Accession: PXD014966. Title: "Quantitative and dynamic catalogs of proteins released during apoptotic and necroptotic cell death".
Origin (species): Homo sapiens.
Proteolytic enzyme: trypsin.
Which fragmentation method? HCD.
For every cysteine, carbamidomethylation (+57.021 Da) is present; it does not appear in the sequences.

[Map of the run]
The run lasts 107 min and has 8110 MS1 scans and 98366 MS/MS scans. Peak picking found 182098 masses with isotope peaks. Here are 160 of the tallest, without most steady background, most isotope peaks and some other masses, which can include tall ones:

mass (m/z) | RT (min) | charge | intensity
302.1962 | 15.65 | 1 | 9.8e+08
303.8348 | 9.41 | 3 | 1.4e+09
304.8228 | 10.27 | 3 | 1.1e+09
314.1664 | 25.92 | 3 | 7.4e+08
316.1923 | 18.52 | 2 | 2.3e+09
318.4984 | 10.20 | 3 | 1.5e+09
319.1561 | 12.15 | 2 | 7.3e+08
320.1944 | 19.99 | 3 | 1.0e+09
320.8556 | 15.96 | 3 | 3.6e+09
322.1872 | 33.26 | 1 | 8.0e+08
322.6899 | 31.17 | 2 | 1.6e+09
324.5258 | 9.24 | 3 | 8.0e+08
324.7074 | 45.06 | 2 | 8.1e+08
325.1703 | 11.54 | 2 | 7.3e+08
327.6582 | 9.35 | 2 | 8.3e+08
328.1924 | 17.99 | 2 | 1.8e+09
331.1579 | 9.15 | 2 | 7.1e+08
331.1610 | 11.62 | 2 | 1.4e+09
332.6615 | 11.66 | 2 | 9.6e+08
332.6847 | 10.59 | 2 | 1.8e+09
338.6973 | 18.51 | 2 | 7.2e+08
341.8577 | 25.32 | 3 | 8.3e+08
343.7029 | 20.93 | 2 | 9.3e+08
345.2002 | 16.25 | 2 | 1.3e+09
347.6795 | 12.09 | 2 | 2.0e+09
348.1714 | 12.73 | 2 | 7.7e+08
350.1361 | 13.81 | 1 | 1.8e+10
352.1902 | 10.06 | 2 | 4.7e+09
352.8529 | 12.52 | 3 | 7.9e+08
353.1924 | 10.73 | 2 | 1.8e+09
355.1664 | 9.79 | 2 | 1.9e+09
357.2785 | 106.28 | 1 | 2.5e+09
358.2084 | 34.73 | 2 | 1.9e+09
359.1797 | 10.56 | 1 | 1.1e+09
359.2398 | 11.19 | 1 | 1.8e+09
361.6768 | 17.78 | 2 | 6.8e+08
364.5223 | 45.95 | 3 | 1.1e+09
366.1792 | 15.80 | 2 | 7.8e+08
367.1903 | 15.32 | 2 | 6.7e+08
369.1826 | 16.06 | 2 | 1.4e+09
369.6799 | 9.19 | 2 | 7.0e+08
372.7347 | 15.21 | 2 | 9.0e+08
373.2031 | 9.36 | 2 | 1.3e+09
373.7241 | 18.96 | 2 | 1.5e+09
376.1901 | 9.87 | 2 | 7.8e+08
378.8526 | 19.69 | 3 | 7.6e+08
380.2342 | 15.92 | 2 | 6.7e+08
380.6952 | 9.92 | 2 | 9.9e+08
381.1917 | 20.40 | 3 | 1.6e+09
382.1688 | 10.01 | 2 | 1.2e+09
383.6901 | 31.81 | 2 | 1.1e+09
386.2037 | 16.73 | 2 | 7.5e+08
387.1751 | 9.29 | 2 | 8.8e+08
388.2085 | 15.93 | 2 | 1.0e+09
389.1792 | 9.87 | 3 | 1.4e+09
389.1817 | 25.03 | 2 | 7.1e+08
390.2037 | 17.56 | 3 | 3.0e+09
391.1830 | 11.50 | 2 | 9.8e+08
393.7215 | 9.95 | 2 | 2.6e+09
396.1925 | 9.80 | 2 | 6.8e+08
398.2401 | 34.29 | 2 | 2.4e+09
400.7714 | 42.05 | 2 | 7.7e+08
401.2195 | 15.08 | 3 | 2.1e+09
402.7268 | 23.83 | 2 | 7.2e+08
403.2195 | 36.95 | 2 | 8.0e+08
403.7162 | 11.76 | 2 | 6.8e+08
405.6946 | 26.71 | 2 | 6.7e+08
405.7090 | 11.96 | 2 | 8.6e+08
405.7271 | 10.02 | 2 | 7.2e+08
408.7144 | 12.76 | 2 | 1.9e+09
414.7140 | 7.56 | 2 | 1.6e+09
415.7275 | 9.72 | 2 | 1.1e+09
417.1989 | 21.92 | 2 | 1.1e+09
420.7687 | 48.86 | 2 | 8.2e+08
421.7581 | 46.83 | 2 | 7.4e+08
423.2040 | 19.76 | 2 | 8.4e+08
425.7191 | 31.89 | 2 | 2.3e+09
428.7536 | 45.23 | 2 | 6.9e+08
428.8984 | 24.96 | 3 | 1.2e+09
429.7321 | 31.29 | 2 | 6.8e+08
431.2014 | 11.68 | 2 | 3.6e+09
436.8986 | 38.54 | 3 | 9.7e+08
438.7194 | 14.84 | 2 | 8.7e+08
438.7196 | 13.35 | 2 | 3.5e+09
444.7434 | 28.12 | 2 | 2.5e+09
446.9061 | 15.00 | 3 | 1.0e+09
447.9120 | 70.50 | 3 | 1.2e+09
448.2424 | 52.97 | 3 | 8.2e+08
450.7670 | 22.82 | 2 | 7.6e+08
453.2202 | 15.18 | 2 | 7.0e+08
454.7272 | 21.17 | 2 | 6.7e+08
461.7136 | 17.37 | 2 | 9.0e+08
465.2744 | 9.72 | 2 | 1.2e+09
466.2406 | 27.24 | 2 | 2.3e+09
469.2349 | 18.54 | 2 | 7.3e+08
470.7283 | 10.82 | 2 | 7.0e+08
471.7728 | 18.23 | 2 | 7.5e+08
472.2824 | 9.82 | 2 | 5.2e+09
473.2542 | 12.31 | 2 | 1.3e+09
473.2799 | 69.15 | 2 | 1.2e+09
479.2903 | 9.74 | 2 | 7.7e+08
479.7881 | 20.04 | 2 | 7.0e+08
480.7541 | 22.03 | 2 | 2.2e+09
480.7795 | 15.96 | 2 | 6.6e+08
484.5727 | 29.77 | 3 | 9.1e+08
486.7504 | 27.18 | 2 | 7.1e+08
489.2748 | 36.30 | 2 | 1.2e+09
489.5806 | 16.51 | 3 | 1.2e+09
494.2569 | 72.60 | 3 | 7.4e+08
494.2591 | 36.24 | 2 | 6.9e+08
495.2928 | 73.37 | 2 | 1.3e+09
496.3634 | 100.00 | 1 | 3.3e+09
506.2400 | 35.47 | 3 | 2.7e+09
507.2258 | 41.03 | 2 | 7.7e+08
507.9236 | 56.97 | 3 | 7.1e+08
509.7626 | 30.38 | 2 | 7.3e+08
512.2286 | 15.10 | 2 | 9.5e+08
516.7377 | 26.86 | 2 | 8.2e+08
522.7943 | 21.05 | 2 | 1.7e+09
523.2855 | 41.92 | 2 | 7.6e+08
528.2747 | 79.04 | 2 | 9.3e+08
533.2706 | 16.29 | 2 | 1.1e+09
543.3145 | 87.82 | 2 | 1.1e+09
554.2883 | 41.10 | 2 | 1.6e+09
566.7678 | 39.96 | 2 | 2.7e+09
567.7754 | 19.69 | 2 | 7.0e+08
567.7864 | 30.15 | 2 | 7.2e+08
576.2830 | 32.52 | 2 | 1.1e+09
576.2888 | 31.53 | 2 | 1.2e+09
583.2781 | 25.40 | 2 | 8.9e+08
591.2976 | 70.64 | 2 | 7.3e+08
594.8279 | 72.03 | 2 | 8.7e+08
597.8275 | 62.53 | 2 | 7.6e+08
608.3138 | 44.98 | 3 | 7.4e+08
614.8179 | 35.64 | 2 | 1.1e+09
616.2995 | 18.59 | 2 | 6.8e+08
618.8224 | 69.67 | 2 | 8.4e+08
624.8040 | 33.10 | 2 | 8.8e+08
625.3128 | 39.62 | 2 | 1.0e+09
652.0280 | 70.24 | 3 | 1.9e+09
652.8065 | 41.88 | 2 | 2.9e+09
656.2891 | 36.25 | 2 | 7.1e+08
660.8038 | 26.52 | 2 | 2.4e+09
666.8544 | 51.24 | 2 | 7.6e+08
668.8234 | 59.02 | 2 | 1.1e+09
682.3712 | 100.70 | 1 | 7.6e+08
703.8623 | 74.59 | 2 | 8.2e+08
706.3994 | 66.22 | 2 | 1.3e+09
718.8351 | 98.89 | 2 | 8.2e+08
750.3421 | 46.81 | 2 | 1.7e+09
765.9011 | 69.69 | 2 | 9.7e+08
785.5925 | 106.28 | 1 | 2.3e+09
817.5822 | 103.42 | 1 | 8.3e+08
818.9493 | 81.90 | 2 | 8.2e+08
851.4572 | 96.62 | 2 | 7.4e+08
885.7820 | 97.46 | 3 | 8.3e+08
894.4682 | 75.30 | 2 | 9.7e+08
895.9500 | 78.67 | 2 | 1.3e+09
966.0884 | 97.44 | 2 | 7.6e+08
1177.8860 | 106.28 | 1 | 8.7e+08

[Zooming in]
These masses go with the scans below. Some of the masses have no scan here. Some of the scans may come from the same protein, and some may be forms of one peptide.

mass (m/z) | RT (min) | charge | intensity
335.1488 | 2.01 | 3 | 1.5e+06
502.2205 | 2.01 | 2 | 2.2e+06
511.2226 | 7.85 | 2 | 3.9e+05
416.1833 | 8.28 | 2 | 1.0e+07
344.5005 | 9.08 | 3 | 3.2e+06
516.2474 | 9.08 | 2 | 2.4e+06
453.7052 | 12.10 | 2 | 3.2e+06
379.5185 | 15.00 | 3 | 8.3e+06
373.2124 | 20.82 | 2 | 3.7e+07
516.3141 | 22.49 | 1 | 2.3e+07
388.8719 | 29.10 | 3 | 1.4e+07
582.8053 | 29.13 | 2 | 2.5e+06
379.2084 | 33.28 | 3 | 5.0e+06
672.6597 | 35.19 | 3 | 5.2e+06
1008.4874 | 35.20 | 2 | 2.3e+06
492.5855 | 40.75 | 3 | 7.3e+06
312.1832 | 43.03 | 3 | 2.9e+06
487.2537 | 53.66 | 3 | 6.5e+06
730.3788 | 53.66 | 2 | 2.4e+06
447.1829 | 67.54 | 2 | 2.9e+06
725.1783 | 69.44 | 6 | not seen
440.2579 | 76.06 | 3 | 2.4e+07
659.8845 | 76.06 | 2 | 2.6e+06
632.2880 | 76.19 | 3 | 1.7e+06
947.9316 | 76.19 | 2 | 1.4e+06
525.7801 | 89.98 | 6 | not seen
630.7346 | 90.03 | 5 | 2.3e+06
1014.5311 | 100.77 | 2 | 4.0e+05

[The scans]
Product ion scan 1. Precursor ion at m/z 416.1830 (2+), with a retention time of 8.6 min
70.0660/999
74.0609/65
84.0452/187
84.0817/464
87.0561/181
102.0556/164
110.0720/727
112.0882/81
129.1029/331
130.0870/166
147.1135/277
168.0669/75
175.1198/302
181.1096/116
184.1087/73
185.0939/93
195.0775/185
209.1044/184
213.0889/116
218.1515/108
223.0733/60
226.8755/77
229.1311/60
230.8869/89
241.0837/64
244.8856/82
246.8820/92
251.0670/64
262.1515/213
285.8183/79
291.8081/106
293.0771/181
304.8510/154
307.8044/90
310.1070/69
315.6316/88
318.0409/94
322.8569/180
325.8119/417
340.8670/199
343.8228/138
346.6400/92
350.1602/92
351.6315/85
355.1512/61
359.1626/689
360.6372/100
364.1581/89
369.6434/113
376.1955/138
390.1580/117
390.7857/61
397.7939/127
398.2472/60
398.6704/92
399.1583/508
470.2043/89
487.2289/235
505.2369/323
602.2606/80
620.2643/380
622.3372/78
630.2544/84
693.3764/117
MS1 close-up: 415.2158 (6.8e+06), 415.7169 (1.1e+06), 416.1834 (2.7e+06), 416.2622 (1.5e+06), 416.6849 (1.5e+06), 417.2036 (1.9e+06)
Likeliest peptide: NPDENSR
Certainty: 0.99
Fragment ions: 70.0660 -> immonium P, 359.1626 -> y6++, 620.2643 -> y5+, 505.2369 -> y4+, 175.1198 -> y1+, 487.2289 -> y4-H2O+, 262.1515 -> y2+, 84.0452 -> immonium E-H2O, 195.0775 -> b2-NH3+, 87.0561 -> a1+, 102.0556 -> immonium E, 376.1955 -> y3+, 350.1602 -> y6-H2O++, 112.0882 -> immonium R-NH3, 184.1087 -> a2+, 310.1070 -> b3-NH3+

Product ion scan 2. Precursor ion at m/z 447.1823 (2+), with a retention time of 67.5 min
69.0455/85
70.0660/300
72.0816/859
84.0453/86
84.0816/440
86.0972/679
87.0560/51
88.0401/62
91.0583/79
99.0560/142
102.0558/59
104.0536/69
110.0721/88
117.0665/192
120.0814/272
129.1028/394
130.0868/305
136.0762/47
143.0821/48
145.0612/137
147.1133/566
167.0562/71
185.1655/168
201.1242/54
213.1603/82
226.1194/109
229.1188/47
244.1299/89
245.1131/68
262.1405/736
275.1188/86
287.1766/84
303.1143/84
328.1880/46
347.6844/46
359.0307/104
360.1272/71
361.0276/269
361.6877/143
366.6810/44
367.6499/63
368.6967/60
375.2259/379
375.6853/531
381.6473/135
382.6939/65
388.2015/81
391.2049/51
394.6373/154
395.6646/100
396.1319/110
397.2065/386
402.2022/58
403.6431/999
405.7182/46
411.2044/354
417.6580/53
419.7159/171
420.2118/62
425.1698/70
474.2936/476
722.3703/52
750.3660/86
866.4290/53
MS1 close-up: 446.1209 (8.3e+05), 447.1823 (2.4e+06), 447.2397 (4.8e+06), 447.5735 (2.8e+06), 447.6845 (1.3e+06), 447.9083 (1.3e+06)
Likeliest peptide: unknown

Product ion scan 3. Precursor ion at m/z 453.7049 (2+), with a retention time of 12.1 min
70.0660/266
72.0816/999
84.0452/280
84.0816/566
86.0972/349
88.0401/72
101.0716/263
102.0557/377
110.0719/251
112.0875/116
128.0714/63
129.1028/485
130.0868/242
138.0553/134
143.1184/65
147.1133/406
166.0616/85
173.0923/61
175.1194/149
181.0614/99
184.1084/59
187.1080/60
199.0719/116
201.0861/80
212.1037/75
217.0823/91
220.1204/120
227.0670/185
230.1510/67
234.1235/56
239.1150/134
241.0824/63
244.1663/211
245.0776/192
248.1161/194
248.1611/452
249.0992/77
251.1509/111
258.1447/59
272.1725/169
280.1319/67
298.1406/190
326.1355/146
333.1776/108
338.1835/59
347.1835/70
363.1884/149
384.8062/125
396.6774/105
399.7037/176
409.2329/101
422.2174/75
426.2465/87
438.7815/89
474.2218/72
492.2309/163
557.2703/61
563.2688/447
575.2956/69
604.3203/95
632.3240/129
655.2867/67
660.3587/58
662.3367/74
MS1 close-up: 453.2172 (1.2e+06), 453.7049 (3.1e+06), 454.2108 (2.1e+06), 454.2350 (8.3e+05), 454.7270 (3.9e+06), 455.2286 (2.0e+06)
Likeliest peptide: EDVAEDTK
Certainty: 0.99
Fragment ions: 72.0816 -> immonium V, 84.0816 -> immonium K-NH3, 129.1028 -> y1-H2O+, 248.1611 -> y2+, 563.2688 -> y5+, 147.1133 -> y1+, 102.0557 -> a1+, 84.0452 -> immonium E-H2O, 130.0868 -> y1-NH3+, 245.0776 -> b2+, 227.0670 -> b2-H2O+, 492.2309 -> y4+, 363.1884 -> y3+, 326.1355 -> b3-H2O+, 217.0823 -> a2+, 662.3367 -> y6+, 88.0401 -> immonium D, 474.2218 -> y4-H2O+, 230.1510 -> y2-H2O+

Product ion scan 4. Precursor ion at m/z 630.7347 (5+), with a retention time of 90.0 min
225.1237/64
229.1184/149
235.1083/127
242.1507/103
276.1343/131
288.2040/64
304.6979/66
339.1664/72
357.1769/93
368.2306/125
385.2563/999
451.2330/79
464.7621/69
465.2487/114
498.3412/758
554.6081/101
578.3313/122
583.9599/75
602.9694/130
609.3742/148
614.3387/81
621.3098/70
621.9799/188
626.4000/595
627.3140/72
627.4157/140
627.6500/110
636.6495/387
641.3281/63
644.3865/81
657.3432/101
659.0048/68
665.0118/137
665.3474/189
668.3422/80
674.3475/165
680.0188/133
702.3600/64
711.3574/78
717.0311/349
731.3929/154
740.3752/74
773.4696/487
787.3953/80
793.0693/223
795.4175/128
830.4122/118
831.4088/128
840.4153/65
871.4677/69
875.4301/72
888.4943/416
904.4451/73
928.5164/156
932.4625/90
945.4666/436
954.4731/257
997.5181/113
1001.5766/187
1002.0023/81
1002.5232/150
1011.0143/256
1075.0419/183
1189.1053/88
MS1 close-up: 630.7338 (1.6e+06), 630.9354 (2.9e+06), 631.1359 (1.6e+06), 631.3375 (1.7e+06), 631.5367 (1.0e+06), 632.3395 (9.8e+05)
Likeliest peptide: IDVHLHDALGRPHQCGTIQLDFQLPLR
Certainty: 0.99
Fragment ions: 385.2563 -> y3+, 498.3412 -> y4+, 626.4000 -> y5+, 773.4696 -> y6+, 945.4666 -> b17-H2O++, 888.4943 -> y7+, 636.6495 -> b17+++, 717.0311 -> b19+++, 954.4731 -> b17++, 1011.0143 -> b18++, 793.0693 -> b21+++, 1001.5766 -> y8+, 1075.0419 -> b19++, 674.3475 -> b18+++, 731.3929 -> b13++, 229.1184 -> b2+, 609.3742 -> y5-NH3+, 276.1343 -> int. FQ, 602.9694 -> b16+++, 795.4175 -> b14++, 368.2306 -> y3-NH3+, 578.3313 -> b5+, 830.4122 -> b7+, 465.2487 -> b4+, 242.1507 -> int. IQ, 357.1769 -> int. QLD, 1189.1053 -> b21++, 614.3387 -> b11++, 1002.0023 -> b18-H2O++, 451.2330 -> b8++, 583.9599 -> b15+++, 875.4301 -> b15++, 871.4677 -> y7-NH3+, 288.2040 -> y2+

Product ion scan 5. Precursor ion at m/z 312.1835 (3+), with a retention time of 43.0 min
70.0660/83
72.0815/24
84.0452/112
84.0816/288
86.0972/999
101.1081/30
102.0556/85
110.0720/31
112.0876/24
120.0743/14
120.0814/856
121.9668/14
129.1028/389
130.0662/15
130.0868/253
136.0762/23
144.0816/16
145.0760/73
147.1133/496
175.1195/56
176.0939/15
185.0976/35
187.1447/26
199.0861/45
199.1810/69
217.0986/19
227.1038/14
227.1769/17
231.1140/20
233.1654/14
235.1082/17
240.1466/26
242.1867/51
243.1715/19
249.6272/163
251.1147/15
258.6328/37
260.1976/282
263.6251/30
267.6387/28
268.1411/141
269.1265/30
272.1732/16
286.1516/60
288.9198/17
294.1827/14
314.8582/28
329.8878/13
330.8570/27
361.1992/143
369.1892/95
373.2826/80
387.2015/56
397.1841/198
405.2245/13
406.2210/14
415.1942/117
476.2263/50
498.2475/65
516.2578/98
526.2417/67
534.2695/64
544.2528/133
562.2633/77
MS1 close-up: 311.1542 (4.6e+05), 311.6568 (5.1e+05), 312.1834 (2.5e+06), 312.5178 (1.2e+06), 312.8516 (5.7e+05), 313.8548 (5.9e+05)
Likeliest peptide: EREFLLK
Certainty: 0.80
Competing matches: EREFLIK (confidence 0.15)
These differ only by I and L, which have the same mass.
Fragment ions, taking the likeliest candidate: 86.0972 -> immonium L/I, 120.0814 -> immonium F, 147.1133 -> y1+, 129.1028 -> y1-H2O+, 84.0816 -> immonium K-NH3, 260.1976 -> y2+, 130.0868 -> y1-NH3+, 397.1841 -> b3-H2O+, 268.1411 -> b2-H2O+, 544.2528 -> b4-H2O+, 415.1942 -> b3+, 84.0452 -> immonium E-H2O, 102.0556 -> a1+, 373.2826 -> y3+, 562.2633 -> b4+, 199.1810 -> int. LL-CO, 534.2695 -> a4+, 286.1516 -> b2+, 387.2015 -> a3+, 242.1867 -> y2-H2O+, 101.1081 -> immonium K, 269.1265 -> b2-NH3+, 187.1447 -> y3++, 112.0876 -> immonium R-NH3, 243.1715 -> y2-NH3+, 227.1769 -> int. LL

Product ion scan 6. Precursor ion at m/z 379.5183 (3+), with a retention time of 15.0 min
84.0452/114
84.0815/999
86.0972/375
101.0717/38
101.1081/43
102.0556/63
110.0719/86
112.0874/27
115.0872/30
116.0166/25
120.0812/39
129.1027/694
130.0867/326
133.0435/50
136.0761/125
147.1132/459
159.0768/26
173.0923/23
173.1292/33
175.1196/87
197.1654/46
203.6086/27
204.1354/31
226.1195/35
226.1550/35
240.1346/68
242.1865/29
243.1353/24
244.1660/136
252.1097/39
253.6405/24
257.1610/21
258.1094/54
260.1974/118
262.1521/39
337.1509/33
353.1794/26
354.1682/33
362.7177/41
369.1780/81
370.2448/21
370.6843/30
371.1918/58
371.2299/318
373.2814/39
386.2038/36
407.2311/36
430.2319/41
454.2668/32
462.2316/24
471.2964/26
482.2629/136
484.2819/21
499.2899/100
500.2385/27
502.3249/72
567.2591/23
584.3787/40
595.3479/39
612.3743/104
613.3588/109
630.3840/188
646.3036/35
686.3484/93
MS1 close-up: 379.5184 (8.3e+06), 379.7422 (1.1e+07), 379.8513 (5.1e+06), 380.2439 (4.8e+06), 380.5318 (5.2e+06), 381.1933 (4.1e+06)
Likeliest peptide: ENKPTCYPK
Certainty: 0.98
Fragment ions: 84.0815 -> immonium K-NH3, 129.1027 -> y1-H2O+, 147.1132 -> y1+, 130.0867 -> y1-NH3+, 244.1660 -> y2+, 136.0761 -> immonium Y, 84.0452 -> immonium E-H2O, 102.0556 -> a1+, 133.0435 -> immonium C(cam), 101.1081 -> immonium K, 407.2311 -> y3+, 226.1550 -> y2-H2O+, 226.1195 -> b4-H2O++, 567.2591 -> y4+

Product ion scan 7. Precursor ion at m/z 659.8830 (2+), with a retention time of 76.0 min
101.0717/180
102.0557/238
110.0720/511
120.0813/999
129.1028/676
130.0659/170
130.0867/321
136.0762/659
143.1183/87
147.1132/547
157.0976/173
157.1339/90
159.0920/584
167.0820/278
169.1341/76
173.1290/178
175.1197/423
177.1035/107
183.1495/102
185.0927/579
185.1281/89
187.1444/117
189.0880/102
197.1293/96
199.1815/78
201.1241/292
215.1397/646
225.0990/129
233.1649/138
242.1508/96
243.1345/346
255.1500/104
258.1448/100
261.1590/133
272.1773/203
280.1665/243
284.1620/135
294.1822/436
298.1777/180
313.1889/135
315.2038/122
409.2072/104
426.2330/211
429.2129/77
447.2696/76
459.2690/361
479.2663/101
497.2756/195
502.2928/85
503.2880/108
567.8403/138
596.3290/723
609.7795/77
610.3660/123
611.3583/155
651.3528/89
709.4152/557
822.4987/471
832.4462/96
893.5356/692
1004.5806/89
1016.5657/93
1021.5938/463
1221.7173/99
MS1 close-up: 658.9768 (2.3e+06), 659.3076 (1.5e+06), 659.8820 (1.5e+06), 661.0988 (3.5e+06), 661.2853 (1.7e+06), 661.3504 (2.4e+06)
Likeliest peptide: PSIQALIHGLNR
Certainty: 0.99
Fragment ions: 596.3290 -> y5+, 893.5356 -> y8+, 185.0927 -> b2+, 709.4152 -> y6+, 110.0720 -> immonium H, 822.4987 -> y7+, 1021.5938 -> y9+, 175.1197 -> y1+, 459.2690 -> y4+, 201.1241 -> int. SI, 167.0820 -> b2-H2O+, 280.1665 -> b3-H2O+, 426.2330 -> b4+, 497.2756 -> b5+, 101.0717 -> immonium Q, 298.1777 -> b3+, 173.1290 -> int. SI-CO, 157.0976 -> a2+, 611.3583 -> y11++, 567.8403 -> y10++, 313.1889 -> int. IQA, 409.2072 -> b4-NH3+, 479.2663 -> b5-H2O+, 1221.7173 -> y11+, 242.1508 -> int. IQ, 157.1339 -> int. AL-CO, 185.1281 -> int. AL, 447.2696 -> y8++

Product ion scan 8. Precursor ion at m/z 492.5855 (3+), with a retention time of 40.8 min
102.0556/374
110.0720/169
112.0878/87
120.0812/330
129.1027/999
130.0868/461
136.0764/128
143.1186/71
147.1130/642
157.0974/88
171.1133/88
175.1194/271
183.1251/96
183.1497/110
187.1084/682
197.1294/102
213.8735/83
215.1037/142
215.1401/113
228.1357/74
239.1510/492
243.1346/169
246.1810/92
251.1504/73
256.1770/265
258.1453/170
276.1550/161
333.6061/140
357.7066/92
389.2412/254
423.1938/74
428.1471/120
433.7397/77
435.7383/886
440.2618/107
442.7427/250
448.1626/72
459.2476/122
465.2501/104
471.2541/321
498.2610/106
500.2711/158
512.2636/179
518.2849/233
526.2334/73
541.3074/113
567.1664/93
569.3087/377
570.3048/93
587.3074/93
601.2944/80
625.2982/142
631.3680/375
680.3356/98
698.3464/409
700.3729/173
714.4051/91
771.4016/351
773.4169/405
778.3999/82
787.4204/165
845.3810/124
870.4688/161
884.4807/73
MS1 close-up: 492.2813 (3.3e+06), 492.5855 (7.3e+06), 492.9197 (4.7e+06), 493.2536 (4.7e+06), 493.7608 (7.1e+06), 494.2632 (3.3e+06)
Likeliest peptide: VRPSEEM(+15.99)LELEK
Certainty: 0.99
Fragment ions: 129.1027 -> y1-H2O+, 147.1130 -> y1+, 239.1510 -> b2-NH3+, 130.0868 -> y1-NH3+, 698.3464 -> b6+, 569.3087 -> b5+, 631.3680 -> y5+, 102.0556 -> immonium E, 471.2541 -> parent-CH4SO+++, 256.1770 -> b2+, 389.2412 -> y3+, 518.2849 -> y4+, 258.1453 -> y2-H2O+, 276.1550 -> y2+, 500.2711 -> y4-H2O+, 845.3810 -> b7+, 541.3074 -> a5+, 440.2618 -> b4+, 680.3356 -> b6-H2O+, 714.4051 -> y6-CH4SO+, 112.0878 -> immonium R-NH3, 778.3999 -> y6+, 423.1938 -> b7++

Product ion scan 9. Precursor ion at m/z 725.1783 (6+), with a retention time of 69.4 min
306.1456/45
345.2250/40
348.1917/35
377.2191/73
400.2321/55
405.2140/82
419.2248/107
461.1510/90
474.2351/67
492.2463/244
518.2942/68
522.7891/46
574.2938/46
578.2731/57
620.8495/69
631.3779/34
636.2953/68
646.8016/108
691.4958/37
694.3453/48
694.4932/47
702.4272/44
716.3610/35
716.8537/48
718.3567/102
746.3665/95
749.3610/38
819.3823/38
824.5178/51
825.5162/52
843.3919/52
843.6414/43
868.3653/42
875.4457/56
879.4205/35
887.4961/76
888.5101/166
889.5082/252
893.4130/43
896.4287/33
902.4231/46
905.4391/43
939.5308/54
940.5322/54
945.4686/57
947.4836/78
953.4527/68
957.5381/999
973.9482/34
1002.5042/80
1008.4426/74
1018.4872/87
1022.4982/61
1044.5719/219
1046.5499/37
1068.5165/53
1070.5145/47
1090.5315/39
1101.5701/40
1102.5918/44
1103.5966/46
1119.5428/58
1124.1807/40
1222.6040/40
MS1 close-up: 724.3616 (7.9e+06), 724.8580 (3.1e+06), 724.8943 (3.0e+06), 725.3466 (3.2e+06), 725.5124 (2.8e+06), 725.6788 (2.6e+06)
Likeliest peptide: SVPGITSTPHPMDHPSAFYSPPHNGLLTDHHESLDNDVAR
Certainty: 0.90
Fragment ions: 646.8016 -> y11++, 746.3665 -> y20+++, 1018.4872 -> y9+, 953.4527 -> y17++, 578.2731 -> y10++, 1070.5145 -> y19++, 902.4231 -> y24+++, 574.2938 -> y5+, 345.2250 -> y3+, 896.4287 -> y16++

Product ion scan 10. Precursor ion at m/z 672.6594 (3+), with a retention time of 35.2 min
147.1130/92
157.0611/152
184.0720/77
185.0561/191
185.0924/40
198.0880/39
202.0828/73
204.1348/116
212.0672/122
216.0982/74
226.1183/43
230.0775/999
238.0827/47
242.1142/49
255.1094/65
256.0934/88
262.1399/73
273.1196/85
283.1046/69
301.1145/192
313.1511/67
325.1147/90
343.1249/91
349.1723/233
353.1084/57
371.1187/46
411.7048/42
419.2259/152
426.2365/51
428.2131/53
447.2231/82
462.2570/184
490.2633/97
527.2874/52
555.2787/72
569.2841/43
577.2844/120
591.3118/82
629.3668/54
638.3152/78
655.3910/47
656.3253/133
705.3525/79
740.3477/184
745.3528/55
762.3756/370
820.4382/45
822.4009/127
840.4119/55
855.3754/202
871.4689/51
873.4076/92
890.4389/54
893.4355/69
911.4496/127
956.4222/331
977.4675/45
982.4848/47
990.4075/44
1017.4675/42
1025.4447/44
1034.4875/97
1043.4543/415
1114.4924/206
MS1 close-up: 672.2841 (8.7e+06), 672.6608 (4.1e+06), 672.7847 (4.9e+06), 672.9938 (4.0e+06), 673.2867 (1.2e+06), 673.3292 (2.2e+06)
Likeliest peptide: SPGALETPSAAGSQGNTASQGK
Certainty: 0.99
Fragment ions: 762.3756 -> y8+, 419.2259 -> y4+, 656.3253 -> b7+, 911.4496 -> b10+, 822.4009 -> b9-H2O+, 204.1348 -> y2+, 1034.4875 -> y11+, 490.2633 -> y5+, 873.4076 -> y9-NH3+, 147.1130 -> y1+, 273.1196 -> int. GSQ, 591.3118 -> y6+, 705.3525 -> y7+, 638.3152 -> b7-H2O+, 216.0982 -> int. AGS, 555.2787 -> b6+, 893.4355 -> b10-H2O+, 313.1511 -> b4+, 255.1094 -> int. GSQ-H2O, 745.3528 -> y8-NH3+, 840.4119 -> b9+, 890.4389 -> y9+, 527.2874 -> a6+, 426.2365 -> b5+, 242.1142 -> b3+, 982.4848 -> b11+, 977.4675 -> y10+, 226.1183 -> int. PGA, 1017.4675 -> y11-NH3+, 185.0924 -> b2+, 198.0880 -> int. AGS-H2O

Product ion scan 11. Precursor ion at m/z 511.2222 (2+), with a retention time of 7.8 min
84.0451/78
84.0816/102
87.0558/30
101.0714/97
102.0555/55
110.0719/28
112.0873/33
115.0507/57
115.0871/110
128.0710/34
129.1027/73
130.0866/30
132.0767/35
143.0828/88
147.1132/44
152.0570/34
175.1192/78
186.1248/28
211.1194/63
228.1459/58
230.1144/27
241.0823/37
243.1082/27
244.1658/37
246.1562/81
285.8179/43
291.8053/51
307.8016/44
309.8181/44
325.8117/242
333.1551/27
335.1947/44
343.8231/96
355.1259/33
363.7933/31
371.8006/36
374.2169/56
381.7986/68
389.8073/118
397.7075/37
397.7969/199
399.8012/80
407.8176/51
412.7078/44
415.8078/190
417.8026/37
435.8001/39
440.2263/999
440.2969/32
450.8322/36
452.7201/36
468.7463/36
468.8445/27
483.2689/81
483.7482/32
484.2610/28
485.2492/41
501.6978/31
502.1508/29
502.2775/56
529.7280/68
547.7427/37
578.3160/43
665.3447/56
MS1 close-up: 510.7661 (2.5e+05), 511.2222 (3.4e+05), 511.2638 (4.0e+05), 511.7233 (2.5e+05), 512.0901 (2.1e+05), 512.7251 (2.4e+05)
Likeliest peptide: EENM(+15.99)QQAR
Certainty: 0.90
Fragment ions: 101.0714 -> immonium Q, 246.1562 -> y2+, 175.1192 -> y1+, 84.0451 -> immonium E-H2O, 228.1459 -> y2-H2O+, 374.2169 -> y3+, 502.2775 -> y4+, 102.0555 -> a1+, 485.2492 -> y4-NH3+, 241.0823 -> b2-H2O+, 112.0873 -> immonium R-NH3, 355.1259 -> b3-H2O+, 87.0558 -> immonium N, 502.1508 -> b4-H2O+, 484.2610 -> y4-H2O+
Likely interfering peptide: GGQNSTAASTK, 2+, precursor 511.25. Ions: 115.0507 -> b2+, 147.1132 -> y1+, 243.1082 -> b3+, 335.1947 -> y3+, 578.3160 -> y6+, 665.3447 -> y7+

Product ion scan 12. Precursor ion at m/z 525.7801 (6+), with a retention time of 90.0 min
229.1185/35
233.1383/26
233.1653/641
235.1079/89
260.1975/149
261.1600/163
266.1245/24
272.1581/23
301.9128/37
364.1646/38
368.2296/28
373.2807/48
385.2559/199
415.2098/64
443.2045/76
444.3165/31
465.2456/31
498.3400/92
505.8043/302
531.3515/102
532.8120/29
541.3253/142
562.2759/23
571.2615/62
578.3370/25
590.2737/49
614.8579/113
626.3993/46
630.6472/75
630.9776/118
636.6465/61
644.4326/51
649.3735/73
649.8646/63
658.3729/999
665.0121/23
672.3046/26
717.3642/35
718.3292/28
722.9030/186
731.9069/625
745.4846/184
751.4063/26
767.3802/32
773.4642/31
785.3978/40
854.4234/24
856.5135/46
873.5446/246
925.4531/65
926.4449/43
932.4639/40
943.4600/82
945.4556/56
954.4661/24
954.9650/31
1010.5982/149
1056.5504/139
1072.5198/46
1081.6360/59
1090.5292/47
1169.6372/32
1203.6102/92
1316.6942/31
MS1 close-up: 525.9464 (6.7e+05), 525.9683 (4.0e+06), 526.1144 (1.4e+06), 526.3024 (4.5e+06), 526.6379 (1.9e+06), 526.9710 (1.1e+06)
Same neutral mass as scan 4, at another charge and at about the same time. Shared peaks include that scan's b2+, b4+, b17++, b17+++, y3+, y4+, y5+ and y6+.
Likeliest peptide: IDVHLHDALGRPHQCGTIQLDFQLPLR
Certainty: 0.90
Fragment ions: 385.2559 -> y3+, 498.3400 -> y4+, 636.6465 -> b17+++, 945.4556 -> b17-H2O++, 626.3993 -> y5+, 229.1185 -> b2+, 773.4642 -> y6+, 954.9650 -> b17++ 13C, 465.2456 -> b4+, 368.2296 -> y3-NH3+, 954.4661 -> b17++

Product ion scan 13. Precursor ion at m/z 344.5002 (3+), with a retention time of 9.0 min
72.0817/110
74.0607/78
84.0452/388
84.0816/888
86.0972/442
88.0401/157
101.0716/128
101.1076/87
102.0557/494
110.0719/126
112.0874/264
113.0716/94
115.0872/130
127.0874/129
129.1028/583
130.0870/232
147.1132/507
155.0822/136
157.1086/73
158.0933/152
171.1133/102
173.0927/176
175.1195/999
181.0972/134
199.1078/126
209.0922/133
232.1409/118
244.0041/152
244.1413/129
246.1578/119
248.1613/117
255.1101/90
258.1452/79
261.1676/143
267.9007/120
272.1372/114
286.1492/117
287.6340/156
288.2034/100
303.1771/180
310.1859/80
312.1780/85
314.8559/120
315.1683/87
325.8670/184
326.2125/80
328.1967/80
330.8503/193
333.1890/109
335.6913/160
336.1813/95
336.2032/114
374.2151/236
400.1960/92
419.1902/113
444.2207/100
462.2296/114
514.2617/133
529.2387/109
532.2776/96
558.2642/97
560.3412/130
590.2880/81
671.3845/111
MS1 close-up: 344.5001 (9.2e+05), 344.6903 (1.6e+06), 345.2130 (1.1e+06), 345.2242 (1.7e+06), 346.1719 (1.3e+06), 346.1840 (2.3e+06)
Likeliest peptide: DRQEEAQR
Certainty: 0.99
Fragment ions: 175.1195 -> y1+, 102.0557 -> immonium E, 84.0452 -> immonium E-H2O, 112.0874 -> immonium R-NH3, 374.2151 -> y3+, 303.1771 -> y2+, 88.0401 -> a1+, 158.0933 -> y1-NH3+, 244.1413 -> a2+, 101.0716 -> immonium Q, 286.1492 -> y2-NH3+, 272.1372 -> b2+, 529.2387 -> b4+, 400.1960 -> b3+, 255.1101 -> b2-NH3+, 157.1086 -> y1-H2O+

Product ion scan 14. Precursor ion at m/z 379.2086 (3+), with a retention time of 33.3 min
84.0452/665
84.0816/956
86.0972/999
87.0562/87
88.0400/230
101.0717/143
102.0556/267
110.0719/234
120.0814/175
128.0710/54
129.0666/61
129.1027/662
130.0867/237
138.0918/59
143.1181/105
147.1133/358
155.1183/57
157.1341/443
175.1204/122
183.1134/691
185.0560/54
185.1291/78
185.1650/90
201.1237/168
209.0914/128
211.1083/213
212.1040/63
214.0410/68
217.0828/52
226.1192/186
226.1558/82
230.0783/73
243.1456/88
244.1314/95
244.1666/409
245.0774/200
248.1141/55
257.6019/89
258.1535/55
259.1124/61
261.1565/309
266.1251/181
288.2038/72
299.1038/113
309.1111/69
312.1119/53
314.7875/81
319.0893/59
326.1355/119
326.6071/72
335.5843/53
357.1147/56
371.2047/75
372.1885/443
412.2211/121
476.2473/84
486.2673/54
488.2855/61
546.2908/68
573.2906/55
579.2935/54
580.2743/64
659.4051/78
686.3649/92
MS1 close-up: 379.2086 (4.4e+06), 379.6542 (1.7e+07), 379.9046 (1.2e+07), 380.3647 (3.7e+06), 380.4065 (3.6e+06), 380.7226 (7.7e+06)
Likeliest peptide: ALGAHLEAEPK
Certainty: 0.99
Fragment ions: 86.0972 -> immonium L/I, 84.0816 -> immonium K-NH3, 84.0452 -> immonium E-H2O, 129.1027 -> y1-H2O+, 157.1341 -> a2+, 244.1666 -> y2+, 147.1133 -> y1+, 102.0556 -> immonium E, 130.0867 -> y1-NH3+, 110.0719 -> immonium H, 266.1251 -> int. GAH, 412.2211 -> y7++, 476.2473 -> y9++, 226.1558 -> y2-H2O+, 185.1291 -> b2+, 573.2906 -> y5+

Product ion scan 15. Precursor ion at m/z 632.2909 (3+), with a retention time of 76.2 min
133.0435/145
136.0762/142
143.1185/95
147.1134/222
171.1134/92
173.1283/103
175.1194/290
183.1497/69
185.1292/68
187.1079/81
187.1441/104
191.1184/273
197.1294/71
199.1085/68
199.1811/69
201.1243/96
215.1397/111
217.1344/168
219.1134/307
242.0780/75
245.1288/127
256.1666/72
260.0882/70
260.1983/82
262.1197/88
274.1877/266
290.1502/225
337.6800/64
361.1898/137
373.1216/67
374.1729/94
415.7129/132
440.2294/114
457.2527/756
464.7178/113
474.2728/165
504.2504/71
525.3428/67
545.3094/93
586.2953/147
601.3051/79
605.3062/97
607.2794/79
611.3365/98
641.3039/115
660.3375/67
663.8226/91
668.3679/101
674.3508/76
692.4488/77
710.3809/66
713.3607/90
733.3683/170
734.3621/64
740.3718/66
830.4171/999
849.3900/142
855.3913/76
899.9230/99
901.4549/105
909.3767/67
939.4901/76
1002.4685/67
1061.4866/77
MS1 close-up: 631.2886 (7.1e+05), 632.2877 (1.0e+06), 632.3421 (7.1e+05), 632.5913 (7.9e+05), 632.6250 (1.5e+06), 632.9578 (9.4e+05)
Likeliest peptide: AFAALAECCAPFEPGQR
Certainty: 0.99
Fragment ions: 830.4171 -> y7+, 457.2527 -> y4+, 219.1134 -> b2+, 175.1194 -> y1+, 191.1184 -> a2+, 290.1502 -> b3+, 733.3683 -> y6+, 217.1344 -> int. PF-CO, 474.2728 -> b5+, 586.2953 -> y5+, 133.0435 -> immonium C(cam), 361.1898 -> b4+, 415.7129 -> y7++, 245.1288 -> int. PF, 440.2294 -> y4-NH3+, 901.4549 -> y8+, 374.1729 -> int. PFE, 545.3094 -> b6+, 1061.4866 -> y9+, 674.3508 -> b7+, 256.1666 -> int. AAL, 185.1292 -> int. AL

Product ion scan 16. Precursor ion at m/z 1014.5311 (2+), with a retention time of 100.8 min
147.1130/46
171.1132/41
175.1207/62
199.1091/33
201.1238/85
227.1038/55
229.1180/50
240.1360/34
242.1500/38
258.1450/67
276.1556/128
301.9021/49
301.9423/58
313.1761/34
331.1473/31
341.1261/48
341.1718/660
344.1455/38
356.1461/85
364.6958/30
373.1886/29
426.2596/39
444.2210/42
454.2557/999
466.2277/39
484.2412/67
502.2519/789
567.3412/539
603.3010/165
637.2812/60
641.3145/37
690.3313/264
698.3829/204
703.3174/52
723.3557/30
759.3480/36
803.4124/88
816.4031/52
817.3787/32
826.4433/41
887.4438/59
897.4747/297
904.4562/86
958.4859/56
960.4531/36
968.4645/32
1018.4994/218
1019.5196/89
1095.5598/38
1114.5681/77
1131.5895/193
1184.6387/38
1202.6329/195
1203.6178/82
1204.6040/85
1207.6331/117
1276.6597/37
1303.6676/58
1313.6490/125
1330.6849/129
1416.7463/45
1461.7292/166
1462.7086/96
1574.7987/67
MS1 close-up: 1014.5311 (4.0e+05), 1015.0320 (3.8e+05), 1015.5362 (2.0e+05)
Likeliest peptide: no confident match

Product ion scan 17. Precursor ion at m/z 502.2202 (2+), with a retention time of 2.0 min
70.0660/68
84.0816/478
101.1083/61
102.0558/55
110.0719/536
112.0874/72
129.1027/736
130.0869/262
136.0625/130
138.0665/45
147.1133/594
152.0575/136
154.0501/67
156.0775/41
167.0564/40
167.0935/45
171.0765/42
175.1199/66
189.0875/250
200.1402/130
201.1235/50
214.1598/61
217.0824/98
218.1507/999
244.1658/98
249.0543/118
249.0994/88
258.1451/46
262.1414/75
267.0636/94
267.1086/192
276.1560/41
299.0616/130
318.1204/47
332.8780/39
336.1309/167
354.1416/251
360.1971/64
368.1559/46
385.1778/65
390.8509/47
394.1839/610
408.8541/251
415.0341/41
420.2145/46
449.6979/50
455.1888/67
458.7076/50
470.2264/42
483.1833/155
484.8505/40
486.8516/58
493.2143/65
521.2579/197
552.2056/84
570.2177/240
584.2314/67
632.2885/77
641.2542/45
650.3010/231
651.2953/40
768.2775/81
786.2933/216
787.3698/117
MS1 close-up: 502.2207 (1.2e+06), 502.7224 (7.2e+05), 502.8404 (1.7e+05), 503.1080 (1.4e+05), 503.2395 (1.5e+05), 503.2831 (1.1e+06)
Likeliest peptide: SEHETSDAK
Certainty: 0.99
Fragment ions: 218.1507 -> y2+, 129.1027 -> y1-H2O+, 394.1839 -> y7++, 147.1133 -> y1+, 110.0719 -> immonium H, 84.0816 -> immonium K-NH3, 130.0869 -> y1-NH3+, 354.1416 -> b3+, 189.0875 -> a2+, 650.3010 -> y6+, 786.2933 -> b7+, 521.2579 -> y5+, 267.1086 -> int. EH, 483.1833 -> b4+, 200.1402 -> y2-H2O+, 217.0824 -> b2+, 249.0994 -> int. EH-H2O, 768.2775 -> b7-H2O+, 632.2885 -> y6-H2O+, 455.1888 -> a4+, 584.2314 -> b5+, 493.2143 -> parent-H2O++, 385.1778 -> y7-H2O++, 101.1083 -> immonium K, 102.0558 -> immonium E, 201.1235 -> y2-NH3+, 449.6979 -> y8-H2O++, 458.7076 -> y8++, 368.1559 -> int. HET, 420.2145 -> y4+

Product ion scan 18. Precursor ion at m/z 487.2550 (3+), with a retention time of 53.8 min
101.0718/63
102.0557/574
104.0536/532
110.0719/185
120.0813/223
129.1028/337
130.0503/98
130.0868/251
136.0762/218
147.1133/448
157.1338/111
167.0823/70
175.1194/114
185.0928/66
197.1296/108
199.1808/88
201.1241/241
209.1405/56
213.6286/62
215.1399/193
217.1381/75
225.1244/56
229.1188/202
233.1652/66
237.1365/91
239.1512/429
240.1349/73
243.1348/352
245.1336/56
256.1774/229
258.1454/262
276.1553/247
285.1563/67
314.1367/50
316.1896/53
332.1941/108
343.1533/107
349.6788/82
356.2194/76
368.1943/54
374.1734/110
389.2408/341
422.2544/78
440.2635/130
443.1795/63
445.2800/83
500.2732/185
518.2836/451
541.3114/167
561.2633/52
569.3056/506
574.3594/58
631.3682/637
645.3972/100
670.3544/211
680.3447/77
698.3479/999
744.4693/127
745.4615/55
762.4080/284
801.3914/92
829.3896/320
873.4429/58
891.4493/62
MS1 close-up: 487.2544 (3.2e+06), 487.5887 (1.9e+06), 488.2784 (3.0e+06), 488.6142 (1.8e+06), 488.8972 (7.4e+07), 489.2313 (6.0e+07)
Against scan 8, this peptide measures about 15.99 Da lighter. Recurring here: that scan's b4+, b5+, b6+, y1+, y2+, y3+, y4+ and y5+. Moved by the same mass: that scan's b7+ to 829.3896, y6+ to 762.4080.
Likeliest peptide: VRPSEEMLELEK
Certainty: 0.99
Fragment ions: 698.3479 -> b6+, 631.3682 -> y5+, 102.0557 -> immonium E, 104.0536 -> immonium M, 569.3056 -> b5+, 518.2836 -> y4+, 147.1133 -> y1+, 239.1512 -> b2-NH3+, 243.1348 -> int. LE, 389.2408 -> y3+, 129.1028 -> y1-H2O+, 829.3896 -> b7+, 762.4080 -> y6+, 258.1454 -> y2-H2O+, 130.0868 -> y1-NH3+, 276.1553 -> y2+, 256.1774 -> b2+, 670.3544 -> a6+, 215.1399 -> int. LE-CO, 500.2732 -> y4-H2O+, 541.3114 -> a5+, 440.2635 -> b4+, 374.1734 -> int. EML, 801.3914 -> a7+, 349.6788 -> b6++, 422.2544 -> b4-H2O+, 680.3447 -> b6-H2O+, 356.2194 -> int. LEL, 217.1381 -> int. ML-CO, 167.0823 -> int. PS-H2O, 285.1563 -> b5++, 185.0928 -> int. PS, 443.1795 -> int. PSEE, 891.4493 -> y7+, 873.4429 -> y7-H2O+, 245.1336 -> int. ML, 225.1244 -> int. LE-H2O, 316.1896 -> y5++, 314.1367 -> int. PSE

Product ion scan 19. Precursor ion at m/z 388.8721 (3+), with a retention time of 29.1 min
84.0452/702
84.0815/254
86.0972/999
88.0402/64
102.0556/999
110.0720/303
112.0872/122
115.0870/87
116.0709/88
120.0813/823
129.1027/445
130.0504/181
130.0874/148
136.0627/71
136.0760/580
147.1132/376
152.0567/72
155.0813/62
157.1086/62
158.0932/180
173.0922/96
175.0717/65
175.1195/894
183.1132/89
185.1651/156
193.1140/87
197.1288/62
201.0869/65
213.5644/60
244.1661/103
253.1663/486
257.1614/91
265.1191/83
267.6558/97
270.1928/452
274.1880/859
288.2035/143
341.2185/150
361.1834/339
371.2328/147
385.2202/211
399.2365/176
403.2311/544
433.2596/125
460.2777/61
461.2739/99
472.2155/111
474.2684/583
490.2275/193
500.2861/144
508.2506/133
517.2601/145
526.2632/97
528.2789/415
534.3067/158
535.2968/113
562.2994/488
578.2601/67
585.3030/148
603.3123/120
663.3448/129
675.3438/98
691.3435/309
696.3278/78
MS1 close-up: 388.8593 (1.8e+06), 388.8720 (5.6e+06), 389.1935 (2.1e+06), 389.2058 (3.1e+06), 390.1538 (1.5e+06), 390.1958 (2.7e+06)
Likeliest peptide: LRYEEAEVR
Certainty: 0.99
Fragment ions: 86.0972 -> immonium L/I, 102.0556 -> immonium E, 175.1195 -> y1+, 274.1880 -> y2+, 84.0452 -> immonium E-H2O, 474.2684 -> y4+, 136.0760 -> immonium Y, 403.2311 -> y3+, 562.2994 -> b4+, 253.1663 -> b2-NH3+, 270.1928 -> b2+, 691.3435 -> b5+, 385.2202 -> y3-H2O+, 158.0932 -> y1-NH3+, 534.3067 -> a4+, 585.3030 -> y5-H2O+, 517.2601 -> y8-H2O++, 663.3448 -> a5+, 433.2596 -> b3+, 112.0872 -> immonium R-NH3, 603.3123 -> y5+, 526.2632 -> y8++, 173.0922 -> int. EA-CO, 257.1614 -> y2-NH3+, 193.1140 -> y3-H2O++, 578.2601 -> int. RYEE, 201.0869 -> int. EA, 157.1086 -> y1-H2O+

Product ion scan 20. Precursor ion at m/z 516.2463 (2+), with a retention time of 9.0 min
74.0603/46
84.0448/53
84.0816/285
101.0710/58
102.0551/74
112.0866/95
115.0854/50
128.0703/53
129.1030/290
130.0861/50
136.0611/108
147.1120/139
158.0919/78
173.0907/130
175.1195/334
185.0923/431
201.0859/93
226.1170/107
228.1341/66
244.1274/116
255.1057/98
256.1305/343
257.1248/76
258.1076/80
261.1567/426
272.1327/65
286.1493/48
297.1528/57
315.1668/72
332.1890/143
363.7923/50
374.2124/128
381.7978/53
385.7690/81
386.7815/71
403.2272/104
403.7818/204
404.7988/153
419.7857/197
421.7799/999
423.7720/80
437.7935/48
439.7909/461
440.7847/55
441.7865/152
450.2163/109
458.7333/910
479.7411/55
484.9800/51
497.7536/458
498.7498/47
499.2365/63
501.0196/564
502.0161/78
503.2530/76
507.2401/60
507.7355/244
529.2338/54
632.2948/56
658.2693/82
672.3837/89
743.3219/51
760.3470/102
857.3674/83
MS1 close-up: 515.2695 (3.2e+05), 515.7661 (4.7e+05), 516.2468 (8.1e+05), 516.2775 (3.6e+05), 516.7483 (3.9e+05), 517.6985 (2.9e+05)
Same neutral mass as scan 13, in a different charge state and at about the same time. Recurring here: that scan's b2+, b4+, y1+ and y3+.
Likeliest peptide: DRQEEAQR
Certainty: 0.99
Fragment ions: 458.7333 -> y7++, 175.1195 -> y1+, 507.7355 -> parent-NH3++, 374.2124 -> y3+, 450.2163 -> y7-NH3++, 760.3470 -> y6+, 255.1057 -> b2-NH3+, 112.0866 -> immonium R-NH3, 857.3674 -> b7+, 658.2693 -> b5+, 158.0919 -> y1-NH3+, 503.2530 -> y4+, 102.0551 -> immonium E, 272.1327 -> b2+, 507.2401 -> parent-H2O++, 101.0710 -> immonium Q, 632.2948 -> y5+, 529.2338 -> b4+, 84.0448 -> immonium E-H2O, 743.3219 -> y6-NH3+, 286.1493 -> y2-NH3+

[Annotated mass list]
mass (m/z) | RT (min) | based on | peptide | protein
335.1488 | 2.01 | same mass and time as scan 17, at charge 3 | SEHETSDAK | USP8
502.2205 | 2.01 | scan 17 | SEHETSDAK | USP8
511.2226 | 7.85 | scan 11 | EENM(+15.99)QQAR | TXLNG
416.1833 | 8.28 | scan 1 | NPDENSR | SPN
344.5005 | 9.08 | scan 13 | DRQEEAQR | USP8
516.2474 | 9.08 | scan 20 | DRQEEAQR | USP8
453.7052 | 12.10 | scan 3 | EDVAEDTK | GMIP
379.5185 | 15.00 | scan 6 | ENKPTCYPK | USP8
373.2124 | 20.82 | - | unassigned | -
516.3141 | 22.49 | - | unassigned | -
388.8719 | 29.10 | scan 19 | LRYEEAEVR | USP8
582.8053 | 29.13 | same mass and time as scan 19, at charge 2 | LRYEEAEVR | USP8
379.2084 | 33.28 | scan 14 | ALGAHLEAEPK | TXLNG
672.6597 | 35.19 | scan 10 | SPGALETPSAAGSQGNTASQGK | PALM2AKAP2
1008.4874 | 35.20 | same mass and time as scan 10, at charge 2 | SPGALETPSAAGSQGNTASQGK | PALM2AKAP2
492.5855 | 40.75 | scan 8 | VRPSEEM(+15.99)LELEK | PALM2AKAP2
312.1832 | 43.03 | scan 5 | EREFLLK (I or L uncertain) | TXLNG (or a close relative)
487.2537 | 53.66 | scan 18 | VRPSEEMLELEK | PALM2AKAP2
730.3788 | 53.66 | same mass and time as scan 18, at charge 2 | VRPSEEMLELEK | PALM2AKAP2
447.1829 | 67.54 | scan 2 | unassigned | -
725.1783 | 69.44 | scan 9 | SVPGITSTPHPMDHPSAFYSPPHNGLLTDHHESLDNDVAR | PALM2AKAP2
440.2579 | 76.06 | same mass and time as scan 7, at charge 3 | PSIQALIHGLNR | PSMD14
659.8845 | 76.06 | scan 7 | PSIQALIHGLNR | PSMD14
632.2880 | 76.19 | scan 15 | AFAALAECCAPFEPGQR | GMIP
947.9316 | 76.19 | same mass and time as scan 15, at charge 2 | AFAALAECCAPFEPGQR | GMIP
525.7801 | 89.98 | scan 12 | IDVHLHDALGRPHQCGTIQLDFQLPLR | TARS2
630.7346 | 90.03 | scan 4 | IDVHLHDALGRPHQCGTIQLDFQLPLR | TARS2
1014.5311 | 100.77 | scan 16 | unassigned | -

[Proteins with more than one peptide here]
- Scans 3 and 15: 2 peptides of GEM-interacting protein (GMIP, Q9P107). These scans cover residues 328-344 and 834-841 of its 970 residues.
- Scans 5, 11 and 14: 3 peptides of Gamma-taxilin (TXLNG, Q9NUQ3). These scans cover residues 224-231, 325-331 and 496-506 of its 528 residues. 1 of the peptides could also come from a close relative.
- Scans 6, 13, 17, 19 and 20: 4 peptides of Ubiquitin carboxyl-terminal hydrolase 8 (USP8, P40818). These scans cover residues 111-119, 126-133, 557-565 and 743-751 of its 1118 residues.
- Scans 8, 9, 10 and 18: 3 peptides of PALM2-AKAP2 fusion protein (PALM2AKAP2, Q9Y2D5). These scans cover residues 243-282, 440-451 and 624-645 of its 1103 residues.